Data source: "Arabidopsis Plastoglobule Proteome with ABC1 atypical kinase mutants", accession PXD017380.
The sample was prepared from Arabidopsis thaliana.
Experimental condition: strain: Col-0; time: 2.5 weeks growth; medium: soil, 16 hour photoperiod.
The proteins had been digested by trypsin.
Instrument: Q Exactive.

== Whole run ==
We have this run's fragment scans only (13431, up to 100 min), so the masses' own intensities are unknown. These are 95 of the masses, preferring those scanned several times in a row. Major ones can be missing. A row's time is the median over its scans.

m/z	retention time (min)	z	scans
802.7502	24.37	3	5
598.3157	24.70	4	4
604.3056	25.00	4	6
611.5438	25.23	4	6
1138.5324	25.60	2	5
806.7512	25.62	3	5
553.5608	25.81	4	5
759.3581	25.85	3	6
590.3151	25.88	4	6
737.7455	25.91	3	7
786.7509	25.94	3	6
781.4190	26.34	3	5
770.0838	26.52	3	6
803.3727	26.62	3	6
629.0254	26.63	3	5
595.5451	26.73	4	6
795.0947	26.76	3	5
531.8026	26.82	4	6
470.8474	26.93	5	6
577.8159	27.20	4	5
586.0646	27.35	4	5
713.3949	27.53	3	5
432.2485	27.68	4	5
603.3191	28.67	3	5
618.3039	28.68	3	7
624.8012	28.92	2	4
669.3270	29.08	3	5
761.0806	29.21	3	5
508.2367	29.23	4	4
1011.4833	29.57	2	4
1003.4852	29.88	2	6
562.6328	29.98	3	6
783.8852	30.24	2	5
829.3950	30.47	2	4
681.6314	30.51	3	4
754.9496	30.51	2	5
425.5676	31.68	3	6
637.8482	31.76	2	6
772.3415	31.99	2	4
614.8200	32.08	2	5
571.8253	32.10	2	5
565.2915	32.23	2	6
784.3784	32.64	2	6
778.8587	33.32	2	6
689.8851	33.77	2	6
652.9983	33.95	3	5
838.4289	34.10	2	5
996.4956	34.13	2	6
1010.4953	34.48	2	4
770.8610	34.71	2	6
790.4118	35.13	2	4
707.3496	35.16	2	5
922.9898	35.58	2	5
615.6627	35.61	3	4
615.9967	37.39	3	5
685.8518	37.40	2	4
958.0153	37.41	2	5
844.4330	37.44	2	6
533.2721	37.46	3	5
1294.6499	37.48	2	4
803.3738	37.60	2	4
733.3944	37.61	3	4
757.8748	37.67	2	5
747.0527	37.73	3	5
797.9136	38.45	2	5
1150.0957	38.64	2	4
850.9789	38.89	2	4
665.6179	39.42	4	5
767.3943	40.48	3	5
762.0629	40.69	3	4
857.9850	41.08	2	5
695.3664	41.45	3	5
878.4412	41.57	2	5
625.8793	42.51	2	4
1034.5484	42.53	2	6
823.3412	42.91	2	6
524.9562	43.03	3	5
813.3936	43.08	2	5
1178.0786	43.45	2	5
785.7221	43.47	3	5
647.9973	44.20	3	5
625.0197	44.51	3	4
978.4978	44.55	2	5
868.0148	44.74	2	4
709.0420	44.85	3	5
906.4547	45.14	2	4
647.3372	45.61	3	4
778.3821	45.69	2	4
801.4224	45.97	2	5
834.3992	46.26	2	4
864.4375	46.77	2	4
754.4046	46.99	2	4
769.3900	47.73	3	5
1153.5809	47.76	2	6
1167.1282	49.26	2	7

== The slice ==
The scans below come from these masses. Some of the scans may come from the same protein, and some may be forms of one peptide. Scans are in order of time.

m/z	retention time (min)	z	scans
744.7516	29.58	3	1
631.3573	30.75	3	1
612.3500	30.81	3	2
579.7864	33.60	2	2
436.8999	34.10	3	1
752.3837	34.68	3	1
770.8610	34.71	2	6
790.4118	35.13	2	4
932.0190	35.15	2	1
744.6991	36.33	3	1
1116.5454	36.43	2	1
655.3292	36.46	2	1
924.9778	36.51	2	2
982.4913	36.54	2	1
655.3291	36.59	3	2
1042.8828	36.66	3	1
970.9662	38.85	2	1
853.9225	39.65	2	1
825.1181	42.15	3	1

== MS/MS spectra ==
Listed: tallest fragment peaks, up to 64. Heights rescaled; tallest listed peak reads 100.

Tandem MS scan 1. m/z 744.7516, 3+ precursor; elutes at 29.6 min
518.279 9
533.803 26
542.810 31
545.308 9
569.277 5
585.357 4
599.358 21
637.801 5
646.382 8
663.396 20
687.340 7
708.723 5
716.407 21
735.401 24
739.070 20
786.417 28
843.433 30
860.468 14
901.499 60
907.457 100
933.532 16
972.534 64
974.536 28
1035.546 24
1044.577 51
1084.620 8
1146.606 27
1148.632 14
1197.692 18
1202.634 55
Shortlist:
  SGPRSTTVGKLLKPLNSEYGK [0.90]
Assigned peaks: 907.457 [y8] | 1044.577 [y19²⁺] | 542.810 [b11²⁺] | 843.433 [b9] | 786.417 [b8] | 533.803 [b11-H2O²⁺] | 1035.546 [y9] | 599.358 [b12²⁺] | 663.396 [b13²⁺] | 739.070 [prec-NH3³⁺] | 1197.692 [b12] | 933.532 [b18²⁺] | 1148.632 [y10] | 518.279 [y9²⁺] | 1084.620 [b11] | 687.340 [b7] | 569.277 [b6-NH3]

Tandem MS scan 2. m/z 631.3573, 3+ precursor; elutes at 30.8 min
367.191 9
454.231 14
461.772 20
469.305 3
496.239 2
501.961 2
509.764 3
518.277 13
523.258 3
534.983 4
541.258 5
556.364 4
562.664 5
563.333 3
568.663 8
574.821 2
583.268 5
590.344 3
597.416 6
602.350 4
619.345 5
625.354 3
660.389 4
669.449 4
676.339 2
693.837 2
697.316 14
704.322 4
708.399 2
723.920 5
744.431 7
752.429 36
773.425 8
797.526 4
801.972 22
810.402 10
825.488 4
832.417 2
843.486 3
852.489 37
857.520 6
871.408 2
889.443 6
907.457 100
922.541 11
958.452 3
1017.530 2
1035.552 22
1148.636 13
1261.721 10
Against scan 1, this peptide measures about 340.18 Da lighter. The peaks in common include that scan's y8, y9, y9²⁺ and y10. Moved by the same mass: that scan's b11 to 744.431 (b7 here), b12 to 857.520 (b8 here).
Shortlist:
  STTVGK[Carbamidomethyl]LLKPLNSEYGK [0.90]
Assigned peaks: 907.457 [y8] | 852.489 [y15²⁺] | 752.429 [y13²⁺] | 801.972 [y14²⁺] | 1035.552 [y9] | 697.316 [y6] | 454.231 [y8²⁺] | 1148.636 [y10] | 518.277 [y9²⁺] | 1261.721 [y11] | 810.402 [y7] | 568.663 [y15³⁺] | 744.431 [b7] | 889.443 [y8-H2O] | 857.520 [b8] | 723.920 [y12²⁺] | 583.268 [y5] | 704.322 [internal PLNSEY] | 602.350 [y16³⁺] | 534.983 [y14³⁺] | 509.764 [y9-NH3²⁺] | 843.486 [y15-H2O²⁺] | 625.354 [prec-H2O³⁺] | 1017.530 [y9-H2O] | 496.239 [y4] | 574.821 [y10²⁺]

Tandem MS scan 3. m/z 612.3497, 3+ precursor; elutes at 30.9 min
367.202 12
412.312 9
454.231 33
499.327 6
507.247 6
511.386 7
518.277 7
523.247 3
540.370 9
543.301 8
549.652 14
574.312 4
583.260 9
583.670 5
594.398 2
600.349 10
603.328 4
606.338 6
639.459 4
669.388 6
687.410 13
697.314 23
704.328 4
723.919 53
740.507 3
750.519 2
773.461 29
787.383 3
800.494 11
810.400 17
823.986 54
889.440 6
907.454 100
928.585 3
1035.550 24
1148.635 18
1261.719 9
Relative to scan 2, the neutral mass is about 57.02 Da lighter. Recurring here: scan 2's y6, y7, y8, y8²⁺, y9, y9²⁺, y10 and y11. Shifted by that mass, divided by the ion's charge: scan 2's b7 to 687.410, b8 to 800.494, y13²⁺ to 723.919, y14²⁺ to 773.461, y15²⁺ to 823.986.
Shortlist:
  STTVGKLLKPLNSEYGK [0.99]
Assigned peaks: 907.454 [y8] | 823.986 [y15²⁺] | 723.919 [y13²⁺] | 454.231 [y8²⁺] | 773.461 [y14²⁺] | 1035.550 [y9] | 697.314 [y6] | 1148.635 [y10] | 810.400 [y7] | 549.652 [y15³⁺] | 687.410 [b7] | 367.202 [y3] | 800.494 [b8] | 1261.719 [y11] | 518.277 [y9²⁺] | 606.338 [prec-H2O³⁺] | 889.440 [y8-H2O] | 669.388 [b7-H2O] | 704.328 [internal PLNSEY] | 574.312 [b6] | 928.585 [b9]

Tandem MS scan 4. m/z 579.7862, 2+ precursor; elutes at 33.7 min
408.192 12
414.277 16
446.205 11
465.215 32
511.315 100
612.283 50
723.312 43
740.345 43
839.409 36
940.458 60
Shortlist:
  AFTVQFGSC[Propionamide]K [0.75]
  anything else [0.25]
Assigned peaks: 940.458 [y8] | 612.283 [y5] | 740.345 [y6] | 723.312 [y6-NH3] | 839.409 [y7] | 465.215 [y4] | 408.192 [y3]

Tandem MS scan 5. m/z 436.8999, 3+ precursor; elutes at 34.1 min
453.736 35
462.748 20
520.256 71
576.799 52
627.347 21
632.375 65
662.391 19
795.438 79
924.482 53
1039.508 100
Shortlist:
  GVIDEYLERSK [0.99]
Assigned peaks: 1039.508 [y8] | 795.438 [y6] | 520.256 [y8²⁺] | 632.375 [y5] | 924.482 [y7] | 576.799 [y9²⁺] | 453.736 [y7-H2O²⁺] | 462.748 [y7²⁺]

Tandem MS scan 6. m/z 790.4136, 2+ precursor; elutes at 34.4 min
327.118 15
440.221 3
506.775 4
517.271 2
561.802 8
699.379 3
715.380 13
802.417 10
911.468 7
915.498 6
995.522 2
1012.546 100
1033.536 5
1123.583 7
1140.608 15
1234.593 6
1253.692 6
Shortlist:
  GPVWQVAWAHPKFG [0.60]
  QGFQHLRDIFYR [0.05]
  anything else [0.35]
Different peptides fit this precursor.
Assigned peaks (top candidate): 1012.546 [y9] | 1140.608 [y10] | 1123.583 [y10-NH3] | 506.775 [y9²⁺] | 995.522 [b9]

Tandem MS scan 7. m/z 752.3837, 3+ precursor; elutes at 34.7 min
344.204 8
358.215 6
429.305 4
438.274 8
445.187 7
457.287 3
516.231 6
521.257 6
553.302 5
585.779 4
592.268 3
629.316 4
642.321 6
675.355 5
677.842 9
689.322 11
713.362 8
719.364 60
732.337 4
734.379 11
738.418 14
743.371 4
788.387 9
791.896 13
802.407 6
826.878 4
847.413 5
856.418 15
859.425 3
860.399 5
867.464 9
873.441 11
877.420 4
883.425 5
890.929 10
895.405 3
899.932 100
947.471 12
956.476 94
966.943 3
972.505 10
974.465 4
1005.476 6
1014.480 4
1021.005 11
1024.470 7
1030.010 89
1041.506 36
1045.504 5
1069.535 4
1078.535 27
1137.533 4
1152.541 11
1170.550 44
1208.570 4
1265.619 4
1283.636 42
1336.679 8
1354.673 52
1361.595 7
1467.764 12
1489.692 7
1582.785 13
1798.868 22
Shortlist:
  VPFISEDIALEC[Propionamide]EGKDKYK [0.90]
Assigned peaks: 899.932 [y15²⁺] | 956.476 [y16²⁺] | 1030.010 [y17²⁺] | 719.364 [y18³⁺] | 1354.673 [y11] | 1170.550 [y9] | 1283.636 [y10] | 1041.506 [y8] | 1078.535 [y18²⁺] | 1798.868 [y15] | 856.418 [y14²⁺] | 738.418 [y6] | 791.896 [y13²⁺] | 1582.785 [y13] | 947.471 [y16-H2O²⁺] | 1467.764 [y12] | 1152.541 [y9-H2O] | 1021.005 [y17-H2O²⁺] | 734.379 [y12²⁺] | 890.929 [y15-H2O²⁺] | 972.505 [b9] | 788.387 [b7] | 677.842 [y11²⁺] | 867.464 [y7] | 438.274 [y3] | 1024.470 [y8-NH3] | 358.215 [internal PFI] | 642.321 [y10²⁺] | 521.257 [y8²⁺] | 553.302 [y4] | 847.413 [y14-H2O²⁺] | 585.779 [y9²⁺] | 1069.535 [y18-H2O²⁺] | 1265.619 [y10-H2O] | 457.287 [b4]

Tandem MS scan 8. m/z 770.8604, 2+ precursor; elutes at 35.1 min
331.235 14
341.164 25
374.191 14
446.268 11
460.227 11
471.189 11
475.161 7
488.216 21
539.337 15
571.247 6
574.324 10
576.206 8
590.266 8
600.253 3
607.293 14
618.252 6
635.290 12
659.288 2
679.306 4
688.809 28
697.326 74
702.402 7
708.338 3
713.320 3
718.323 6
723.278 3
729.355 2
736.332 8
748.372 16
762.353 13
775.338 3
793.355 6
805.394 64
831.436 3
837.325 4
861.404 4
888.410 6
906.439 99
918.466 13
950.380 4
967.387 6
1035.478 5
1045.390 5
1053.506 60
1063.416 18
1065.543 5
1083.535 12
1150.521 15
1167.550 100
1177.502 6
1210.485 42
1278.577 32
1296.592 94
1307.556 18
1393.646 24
Shortlist:
  FPENFTGC[Propionamide]QDLAK [0.90]
Assigned peaks: 1167.550 [y10] | 906.439 [y8] | 1296.592 [y11] | 697.326 [y12²⁺] | 805.394 [y7] | 1053.506 [y9] | 1210.485 [b10] | 1278.577 [y11-H2O] | 688.809 [y12-NH3²⁺] | 1393.646 [y12] | 488.216 [b4] | 748.372 [y6] | 1150.521 [y10-NH3] | 607.293 [a5] | 331.235 [y3] | 762.353 [prec-NH3²⁺] | 635.290 [b5] | 471.189 [b4-NH3] | 574.324 [y5] | 736.332 [b6] | 475.161 [internal GC[Propionamide]QD] | 793.355 [b7] | 718.323 [b6-H2O] | 618.252 [b5-NH3] | 950.380 [b8-NH3] | 775.338 [b7-H2O] | 708.338 [a6]

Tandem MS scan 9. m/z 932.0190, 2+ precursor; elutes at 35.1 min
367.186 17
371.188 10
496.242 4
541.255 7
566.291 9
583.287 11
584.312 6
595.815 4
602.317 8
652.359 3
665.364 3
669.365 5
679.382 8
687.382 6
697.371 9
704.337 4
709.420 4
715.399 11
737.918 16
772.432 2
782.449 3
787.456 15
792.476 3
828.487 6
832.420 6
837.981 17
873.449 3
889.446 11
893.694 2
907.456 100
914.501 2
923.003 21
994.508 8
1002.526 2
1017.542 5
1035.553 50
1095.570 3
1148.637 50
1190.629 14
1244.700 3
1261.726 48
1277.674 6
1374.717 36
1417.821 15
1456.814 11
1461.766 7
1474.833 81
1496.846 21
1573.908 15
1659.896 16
Relative to scan 3, the neutral mass is about 28.00 Da heavier. Shared peaks include that scan's y8, y9, y10 and y11. Moved by the same mass, divided by the ion's charge: that scan's b6 to 602.317, b7 to 715.399, b8 to 828.487, y13²⁺ to 737.918, y14²⁺ to 787.456.
Shortlist:
  STTVGK[Formyl]LLKPLNSEYGK [0.90]
Assigned peaks: 907.456 [y8] | 1474.833 [y13] | 1035.553 [y9] | 1148.637 [y10] | 1261.726 [y11] | 923.003 [prec-H2O²⁺] | 1496.846 [b14] | 837.981 [y15²⁺] | 1659.896 [b15] | 737.918 [y13²⁺] | 787.456 [y14²⁺] | 1417.821 [y12] | 1573.908 [y14] | 715.399 [b7] | 889.446 [y8-H2O] | 1456.814 [y13-H2O] | 371.188 [b4-H2O] | 602.317 [b6] | 828.487 [b8] | 584.312 [b6-H2O] | 1017.542 [y9-H2O] | 496.242 [y4] | 709.420 [y12²⁺] | 1244.700 [y11-NH3]

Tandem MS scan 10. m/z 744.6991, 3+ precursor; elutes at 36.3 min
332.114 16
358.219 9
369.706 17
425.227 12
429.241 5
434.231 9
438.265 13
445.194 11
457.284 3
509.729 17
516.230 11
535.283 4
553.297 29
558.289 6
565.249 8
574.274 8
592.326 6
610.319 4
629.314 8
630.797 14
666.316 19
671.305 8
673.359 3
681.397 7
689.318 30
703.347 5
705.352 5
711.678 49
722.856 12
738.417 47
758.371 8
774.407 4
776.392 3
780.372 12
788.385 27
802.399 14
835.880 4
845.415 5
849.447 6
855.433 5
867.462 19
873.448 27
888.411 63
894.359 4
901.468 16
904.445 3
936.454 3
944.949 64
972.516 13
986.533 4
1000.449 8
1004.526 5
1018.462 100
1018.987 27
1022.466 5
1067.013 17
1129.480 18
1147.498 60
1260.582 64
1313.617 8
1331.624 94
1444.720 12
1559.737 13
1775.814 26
Relative to scan 7, the neutral mass is about 23.05 Da lighter. The peaks in common include scan 7's b4, b7, b9, y4, y6 and y7. Moved by the same mass, divided by the ion's charge: scan 7's y8 to 1018.462, y8²⁺ to 509.729, y9 to 1147.498, y10 to 1260.582, y10²⁺ to 630.797.
Shortlist:
  VPFISEDIALEC[Trioxidation]EGKDKYK [0.90]
Assigned peaks: 1018.462 [y8] | 1331.624 [y11] | 1260.582 [y10] | 944.949 [y16²⁺] | 888.411 [y15²⁺] | 1147.498 [y9] | 711.678 [y18³⁺] | 738.417 [y6] | 689.318 [internal PFISED] | 553.297 [y4] | 788.385 [b7] | 1775.814 [y15] | 867.462 [y7] | 666.316 [y11²⁺] | 1129.480 [y9-H2O] | 1067.013 [y18²⁺] | 509.729 [y8²⁺] | 901.468 [b8] | 332.114 [internal SED] | 630.797 [y10²⁺] | 1559.737 [y13] | 972.516 [b9] | 722.856 [y12²⁺] | 780.372 [y13²⁺] | 1444.720 [y12] | 425.227 [y7-H2O²⁺] | 445.194 [internal ISED] | 434.231 [y7²⁺] | 1313.617 [y11-H2O] | 565.249 [y9-H2O²⁺] | 1000.449 [y8-H2O] | 681.397 [y5] | 849.447 [y7-H2O] | 835.880 [y14-H2O²⁺] | 535.283 [y4-H2O] | 457.284 [b4] | 673.359 [b6]

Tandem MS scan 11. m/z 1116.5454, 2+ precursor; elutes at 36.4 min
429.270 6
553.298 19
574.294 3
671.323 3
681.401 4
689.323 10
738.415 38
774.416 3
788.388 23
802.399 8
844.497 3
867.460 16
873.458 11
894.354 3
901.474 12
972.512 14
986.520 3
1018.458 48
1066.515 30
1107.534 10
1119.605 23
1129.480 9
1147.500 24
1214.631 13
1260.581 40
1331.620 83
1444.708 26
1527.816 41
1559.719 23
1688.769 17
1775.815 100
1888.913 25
The same neutral mass as scan 10, in a different charge state and at about the same time. The peaks in common include scan 10's y7, y8, y9, y10, y11, y12, y13 and y15.
Shortlist:
  VPFISEDIALEC[Trioxidation]EGKDKYK [0.90]
Assigned peaks: 1775.815 [y15] | 1331.620 [y11] | 1018.458 [y8] | 1260.581 [y10] | 738.415 [y6] | 1444.708 [y12] | 1888.913 [y16] | 1147.500 [y9] | 1559.719 [y13] | 788.388 [b7] | 553.298 [y4] | 1688.769 [y14] | 867.460 [y7] | 972.512 [b9] | 1214.631 [b11] | 901.474 [b8] | 1107.534 [prec-H2O²⁺] | 1129.480 [y9-H2O] | 681.401 [y5] | 574.294 [internal PFISE]

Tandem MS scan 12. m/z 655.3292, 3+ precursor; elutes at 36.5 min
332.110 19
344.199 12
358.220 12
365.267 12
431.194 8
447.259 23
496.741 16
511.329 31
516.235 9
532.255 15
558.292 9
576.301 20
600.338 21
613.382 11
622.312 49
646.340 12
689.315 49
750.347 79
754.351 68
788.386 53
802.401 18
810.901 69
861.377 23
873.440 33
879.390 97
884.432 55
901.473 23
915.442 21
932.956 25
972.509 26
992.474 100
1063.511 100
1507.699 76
Against scan 7, this peptide measures about 291.16 Da lighter. Recurring here: scan 7's b7 and b9. Moved by the same mass: scan 7's y6 to 447.259 (y4 here), y7 to 576.301 (y5 here), y8 to 750.347 (y6 here), y9 to 879.390 (y7 here), y10 to 992.474 (y8 here).
Shortlist:
  VPFISEDIALEC[Propionamide]EGKDK [0.90]
Assigned peaks: 992.474 [y8] | 1063.511 [y9] | 879.390 [y7] | 750.347 [y6] | 1507.699 [y13] | 810.901 [y14²⁺] | 754.351 [y13²⁺] | 884.432 [y15²⁺] | 788.386 [b7] | 689.315 [internal PFISED] | 972.509 [b9] | 932.956 [y16²⁺] | 901.473 [b8] | 447.259 [y4] | 861.377 [y7-H2O] | 576.301 [y5] | 332.110 [internal SED] | 496.741 [y8²⁺] | 532.255 [y9²⁺] | 344.199 [b3] | 558.292 [y5-H2O] | 431.194 [y7-H2O²⁺]

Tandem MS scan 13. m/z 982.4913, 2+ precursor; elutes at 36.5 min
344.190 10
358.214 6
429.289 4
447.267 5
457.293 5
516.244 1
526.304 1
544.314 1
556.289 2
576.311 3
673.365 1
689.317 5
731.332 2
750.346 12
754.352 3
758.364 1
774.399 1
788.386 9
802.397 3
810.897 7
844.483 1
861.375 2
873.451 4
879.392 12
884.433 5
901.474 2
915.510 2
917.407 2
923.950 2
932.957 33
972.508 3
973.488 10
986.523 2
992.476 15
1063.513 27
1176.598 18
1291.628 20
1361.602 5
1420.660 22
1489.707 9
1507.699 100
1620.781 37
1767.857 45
The same neutral mass as scan 12, at another charge and at about the same time. A modification may sit on another residue here, which would move the fragments between the two sites. Shared peaks include that scan's y7, y8, y9, y13, y13²⁺, y14²⁺, y15²⁺ and y16²⁺.
Shortlist:
  VPFISEDIALEC[Carbamidomethyl]E[Methyl]GKDK [0.65]
  VPFISEDIALEC[Carbamidomethyl]EGKD[Methyl]K [0.10]
  VPFISEDIALEC[Carbamidomethyl]EGK[Methyl]DK [0.05]
  VPFISEDIALE[Methyl]C[Carbamidomethyl]EGKDK [0.05]
The peaks do not settle the modification site.
Assigned peaks (top candidate): 1507.699 [y13] | 1767.857 [y15] | 1620.781 [y14] | 932.957 [y16²⁺] | 1063.513 [y9] | 1420.660 [y12] | 1291.628 [y11] | 1176.598 [y10] | 992.476 [y8] | 750.346 [y6] | 879.392 [y7] | 973.488 [prec-H2O²⁺] | 788.386 [b7] | 810.897 [y14²⁺] | 358.214 [internal PFI] | 884.433 [y15²⁺] | 689.317 [internal PFISED] | 972.508 [b9] | 754.352 [y13²⁺] | 901.474 [b8] | 861.375 [y7-H2O] | 923.950 [y16-H2O²⁺] | 673.365 [b6] | 526.304 [b5-H2O] | 544.314 [b5]

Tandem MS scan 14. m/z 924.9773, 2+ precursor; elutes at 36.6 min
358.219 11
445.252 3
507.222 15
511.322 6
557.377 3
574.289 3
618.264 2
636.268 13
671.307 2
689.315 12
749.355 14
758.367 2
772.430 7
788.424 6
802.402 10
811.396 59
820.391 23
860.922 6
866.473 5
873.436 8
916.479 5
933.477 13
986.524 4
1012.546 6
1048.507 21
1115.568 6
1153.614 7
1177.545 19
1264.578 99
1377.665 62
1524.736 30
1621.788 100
Shortlist:
  KVPFISEDIALEC[Carbamidomethyl]E[Methyl]GK [0.80]
  KVPFISEDIALE[Methyl]C[Carbamidomethyl]EGK [0.05]
  anything else [0.15]
The peaks do not settle the modification site.
Assigned peaks (top candidate): 1621.788 [y14] | 1264.578 [y11] | 1377.665 [y12] | 811.396 [y14²⁺] | 1524.736 [y13] | 820.391 [y7] | 1048.507 [y9] | 1177.545 [y10] | 507.222 [y4] | 749.355 [y6] | 933.477 [y8] | 636.268 [y5] | 689.315 [internal PFISED] | 1012.546 [b9-NH3] | 916.479 [b8] | 574.289 [internal PFISE] | 618.264 [y5-H2O]

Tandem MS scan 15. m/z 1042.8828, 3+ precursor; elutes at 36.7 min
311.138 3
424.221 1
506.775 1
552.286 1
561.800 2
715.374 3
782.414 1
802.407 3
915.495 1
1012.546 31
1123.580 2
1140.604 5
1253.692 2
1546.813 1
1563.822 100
Shortlist:
  QFSAEEISSMVLIKM[Oxidation]REIAEAFLGSPVK [0.50]
  QFSAEEISSM[Oxidation]VLIKMREIAEAFLGSPVK [0.10]
  anything else [0.40]
The peaks do not settle the modification site.
Assigned peaks (top candidate): 1563.822 [b14] | 1546.813 [y14-NH3] | 782.414 [b14²⁺]

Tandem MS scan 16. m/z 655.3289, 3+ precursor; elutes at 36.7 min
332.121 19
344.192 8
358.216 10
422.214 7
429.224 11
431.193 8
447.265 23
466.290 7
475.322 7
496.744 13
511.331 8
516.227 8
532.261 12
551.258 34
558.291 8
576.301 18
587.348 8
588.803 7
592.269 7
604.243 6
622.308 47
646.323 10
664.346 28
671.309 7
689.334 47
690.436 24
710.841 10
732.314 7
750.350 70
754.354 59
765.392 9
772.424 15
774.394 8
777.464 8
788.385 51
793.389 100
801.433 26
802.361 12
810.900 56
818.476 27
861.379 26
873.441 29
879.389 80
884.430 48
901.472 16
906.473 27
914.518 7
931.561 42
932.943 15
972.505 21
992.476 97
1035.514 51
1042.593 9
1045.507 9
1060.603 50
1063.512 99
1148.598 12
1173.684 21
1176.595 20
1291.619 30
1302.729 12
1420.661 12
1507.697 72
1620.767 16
The same precursor as scan 12 and at about the same time. The peaks in common include scan 12's y8²⁺, y9, y9²⁺, y13, y13²⁺, y14²⁺, y15²⁺ and y16²⁺.
Shortlist:
  VPFISEDIALEC[Propionamide]EGKDK [0.90]
Assigned peaks: 1063.512 [y9] | 992.476 [y8] | 879.389 [y7] | 1507.697 [y13] | 750.350 [y6] | 754.354 [y13²⁺] | 810.900 [y14²⁺] | 788.385 [b7] | 884.430 [y15²⁺] | 622.308 [y16³⁺] | 1291.619 [y11] | 861.379 [y7-H2O] | 447.265 [y4] | 972.505 [b9] | 1176.595 [y10] | 576.301 [y5] | 901.472 [b8] | 1620.767 [y14] | 932.943 [y16²⁺] | 496.744 [y8²⁺] | 1420.661 [y12] | 532.261 [y9²⁺] | 710.841 [y12²⁺] | 358.216 [internal PFI] | 646.323 [y11²⁺] | 1045.507 [y9-H2O] | 344.192 [b3] | 558.291 [y5-H2O] | 431.193 [y7-H2O²⁺] | 588.803 [y10²⁺]

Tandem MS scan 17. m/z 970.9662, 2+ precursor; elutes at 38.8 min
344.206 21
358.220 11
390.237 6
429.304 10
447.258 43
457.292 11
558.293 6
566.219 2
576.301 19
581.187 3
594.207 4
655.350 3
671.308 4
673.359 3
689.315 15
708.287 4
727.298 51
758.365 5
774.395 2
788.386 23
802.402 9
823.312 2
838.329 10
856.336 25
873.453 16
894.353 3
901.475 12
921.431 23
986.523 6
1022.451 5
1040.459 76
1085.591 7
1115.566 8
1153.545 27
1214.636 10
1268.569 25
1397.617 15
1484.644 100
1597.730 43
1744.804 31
Compared with scan 10, this peptide measures about 291.16 Da lighter. Shared peaks include that scan's b6, b7 and b8. Shifted by that mass: that scan's y5 to 390.237 (y3 here), y6 to 447.258 (y4 here), y7 to 576.301 (y5 here), y8 to 727.298 (y6 here), y9 to 856.336 (y7 here).
Shortlist:
  VPFISEDIALEC[Trioxidation]EGKDK [0.90]
Assigned peaks: 1484.644 [y13] | 1040.459 [y9] | 727.298 [y6] | 447.258 [y4] | 1597.730 [y14] | 1744.804 [y15] | 1153.545 [y10] | 856.336 [y7] | 1268.569 [y11] | 788.386 [b7] | 921.431 [y16²⁺] | 576.301 [y5] | 1397.617 [y12] | 689.315 [internal PFISED] | 901.475 [b8] | 838.329 [y7-H2O] | 1214.636 [b11] | 1085.591 [b10] | 558.293 [y5-H2O] | 390.237 [y3] | 1022.451 [y9-H2O] | 655.350 [b6-H2O] | 673.359 [b6]

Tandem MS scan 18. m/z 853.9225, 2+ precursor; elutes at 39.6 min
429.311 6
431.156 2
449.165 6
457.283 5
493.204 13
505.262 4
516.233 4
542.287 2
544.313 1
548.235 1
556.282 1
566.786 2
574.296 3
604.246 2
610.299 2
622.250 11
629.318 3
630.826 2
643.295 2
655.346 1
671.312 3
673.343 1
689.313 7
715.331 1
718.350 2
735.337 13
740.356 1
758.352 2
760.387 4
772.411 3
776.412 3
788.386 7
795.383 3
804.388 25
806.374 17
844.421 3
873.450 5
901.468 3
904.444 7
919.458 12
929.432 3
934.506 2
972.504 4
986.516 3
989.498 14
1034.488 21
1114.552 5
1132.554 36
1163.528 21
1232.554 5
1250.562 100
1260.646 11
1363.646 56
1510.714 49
Relative to scan 17, this peptide measures about 234.09 Da lighter. The peaks in common include that scan's b7 and b8. Shifted by that mass: scan 17's y6 to 493.204 (y4 here), y7 to 622.250 (y5 here), y9 to 806.374 (y7 here), y10 to 919.458 (y8 here), y11 to 1034.488 (y9 here).
Shortlist:
  VPFISEDIALEC[Carbamidomethyl]EGK [0.99]
Assigned peaks: 1250.562 [y11] | 1363.646 [y12] | 1510.714 [y13] | 804.388 [y14²⁺] | 1163.528 [y10] | 1034.488 [y9] | 806.374 [y7] | 493.204 [y4] | 735.337 [y6] | 919.458 [y8] | 622.250 [y5] | 788.386 [b7] | 689.313 [internal PFISED] | 457.283 [b4] | 1232.554 [y11-H2O] | 972.504 [b9] | 760.387 [a7] | 795.383 [y14-H2O²⁺] | 901.468 [b8] | 604.246 [y5-H2O] | 544.313 [b5] | 655.346 [b6-H2O]

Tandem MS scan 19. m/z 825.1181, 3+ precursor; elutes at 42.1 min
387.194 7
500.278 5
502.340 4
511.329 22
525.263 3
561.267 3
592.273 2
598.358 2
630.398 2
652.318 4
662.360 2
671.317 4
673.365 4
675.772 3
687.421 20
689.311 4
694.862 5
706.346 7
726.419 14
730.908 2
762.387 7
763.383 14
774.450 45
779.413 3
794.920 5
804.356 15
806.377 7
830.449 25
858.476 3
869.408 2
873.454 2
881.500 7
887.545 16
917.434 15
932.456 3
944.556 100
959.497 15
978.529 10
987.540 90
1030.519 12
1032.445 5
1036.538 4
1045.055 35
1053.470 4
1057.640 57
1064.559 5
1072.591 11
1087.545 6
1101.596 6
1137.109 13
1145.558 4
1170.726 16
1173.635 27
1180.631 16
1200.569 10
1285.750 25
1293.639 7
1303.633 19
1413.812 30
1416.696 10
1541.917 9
Shortlist:
  LSAIDPDGYKQDIIGLSGQTLLR [0.99]
Assigned peaks: 944.556 [y9] | 987.540 [y18²⁺] | 1057.640 [y10] | 774.450 [y7] | 1045.055 [y19²⁺] | 1413.812 [y13] | 1285.750 [y12] | 687.421 [y6] | 1303.633 [b12] | 1170.726 [y11] | 887.545 [y8] | 1180.631 [y22²⁺] | 1137.109 [y21²⁺] | 978.529 [y18-H2O²⁺] | 1416.696 [b13] | 1541.917 [y14] | 881.500 [y16²⁺] | 1101.596 [y20²⁺] | 500.278 [b5] | 1036.538 [y19-NH3²⁺] | 652.318 [b12²⁺] | 502.340 [y4] | 561.267 [internal PDGYK] | 630.398 [y5]

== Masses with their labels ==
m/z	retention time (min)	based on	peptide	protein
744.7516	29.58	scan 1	SGPRSTTVGKLLKPLNSEYGK	psbH
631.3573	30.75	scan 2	STTVGK[Carbamidomethyl]LLKPLNSEYGK	psbH
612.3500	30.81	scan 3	STTVGKLLKPLNSEYGK	psbH
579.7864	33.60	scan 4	AFTVQFGSC[Propionamide]K (uncertain)	PSAN, if the peptide is right
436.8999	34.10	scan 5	GVIDEYLERSK	PSAN
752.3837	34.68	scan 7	VPFISEDIALEC[Propionamide]EGKDKYK	PSAN
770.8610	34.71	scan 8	FPENFTGC[Propionamide]QDLAK	PSAN
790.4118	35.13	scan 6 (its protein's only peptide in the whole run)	GPVWQVAWAHPKFG (uncertain)	SEC13A, if the peptide is right (rests on one peptide)
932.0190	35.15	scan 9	STTVGK[Formyl]LLKPLNSEYGK	psbH
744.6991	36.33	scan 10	VPFISEDIALEC[Trioxidation]EGKDKYK	PSAN
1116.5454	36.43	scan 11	VPFISEDIALEC[Trioxidation]EGKDKYK	PSAN
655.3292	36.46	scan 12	VPFISEDIALEC[Propionamide]EGKDK	PSAN
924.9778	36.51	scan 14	KVPFISEDIALEC[Carbamidomethyl]E[Methyl]GK (site uncertain)	PSAN
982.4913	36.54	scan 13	VPFISEDIALEC[Carbamidomethyl]E[Methyl]GKDK (site uncertain)	PSAN
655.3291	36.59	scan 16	VPFISEDIALEC[Propionamide]EGKDK	PSAN
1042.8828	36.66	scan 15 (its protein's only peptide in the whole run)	QFSAEEISSMVLIKM[Oxidation]REIAEAFLGSPVK (uncertain)	HSP70-4, if the peptide is right (rests on one peptide)
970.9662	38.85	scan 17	VPFISEDIALEC[Trioxidation]EGKDK	PSAN
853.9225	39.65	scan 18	VPFISEDIALEC[Carbamidomethyl]EGK	PSAN
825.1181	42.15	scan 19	LSAIDPDGYKQDIIGLSGQTLLR	hypothetical protein (A0A384LA38)

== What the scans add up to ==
- Scans 1, 2, 3 and 9: 2 peptides of Photosystem II reaction center protein H (psbH, P56780). These scans cover residues 12-32 of its 73 residues.
- Scans 5, 7, 8, 10, 11, 12, 13, 14, 16, 17 and 18: 6 peptides of Photosystem I reaction center subunit N, chloroplastic (PSAN, P49107). These scans cover residues 87-97, 128-140 and 143-162 of its 171 residues. Scan 4 may belong here too.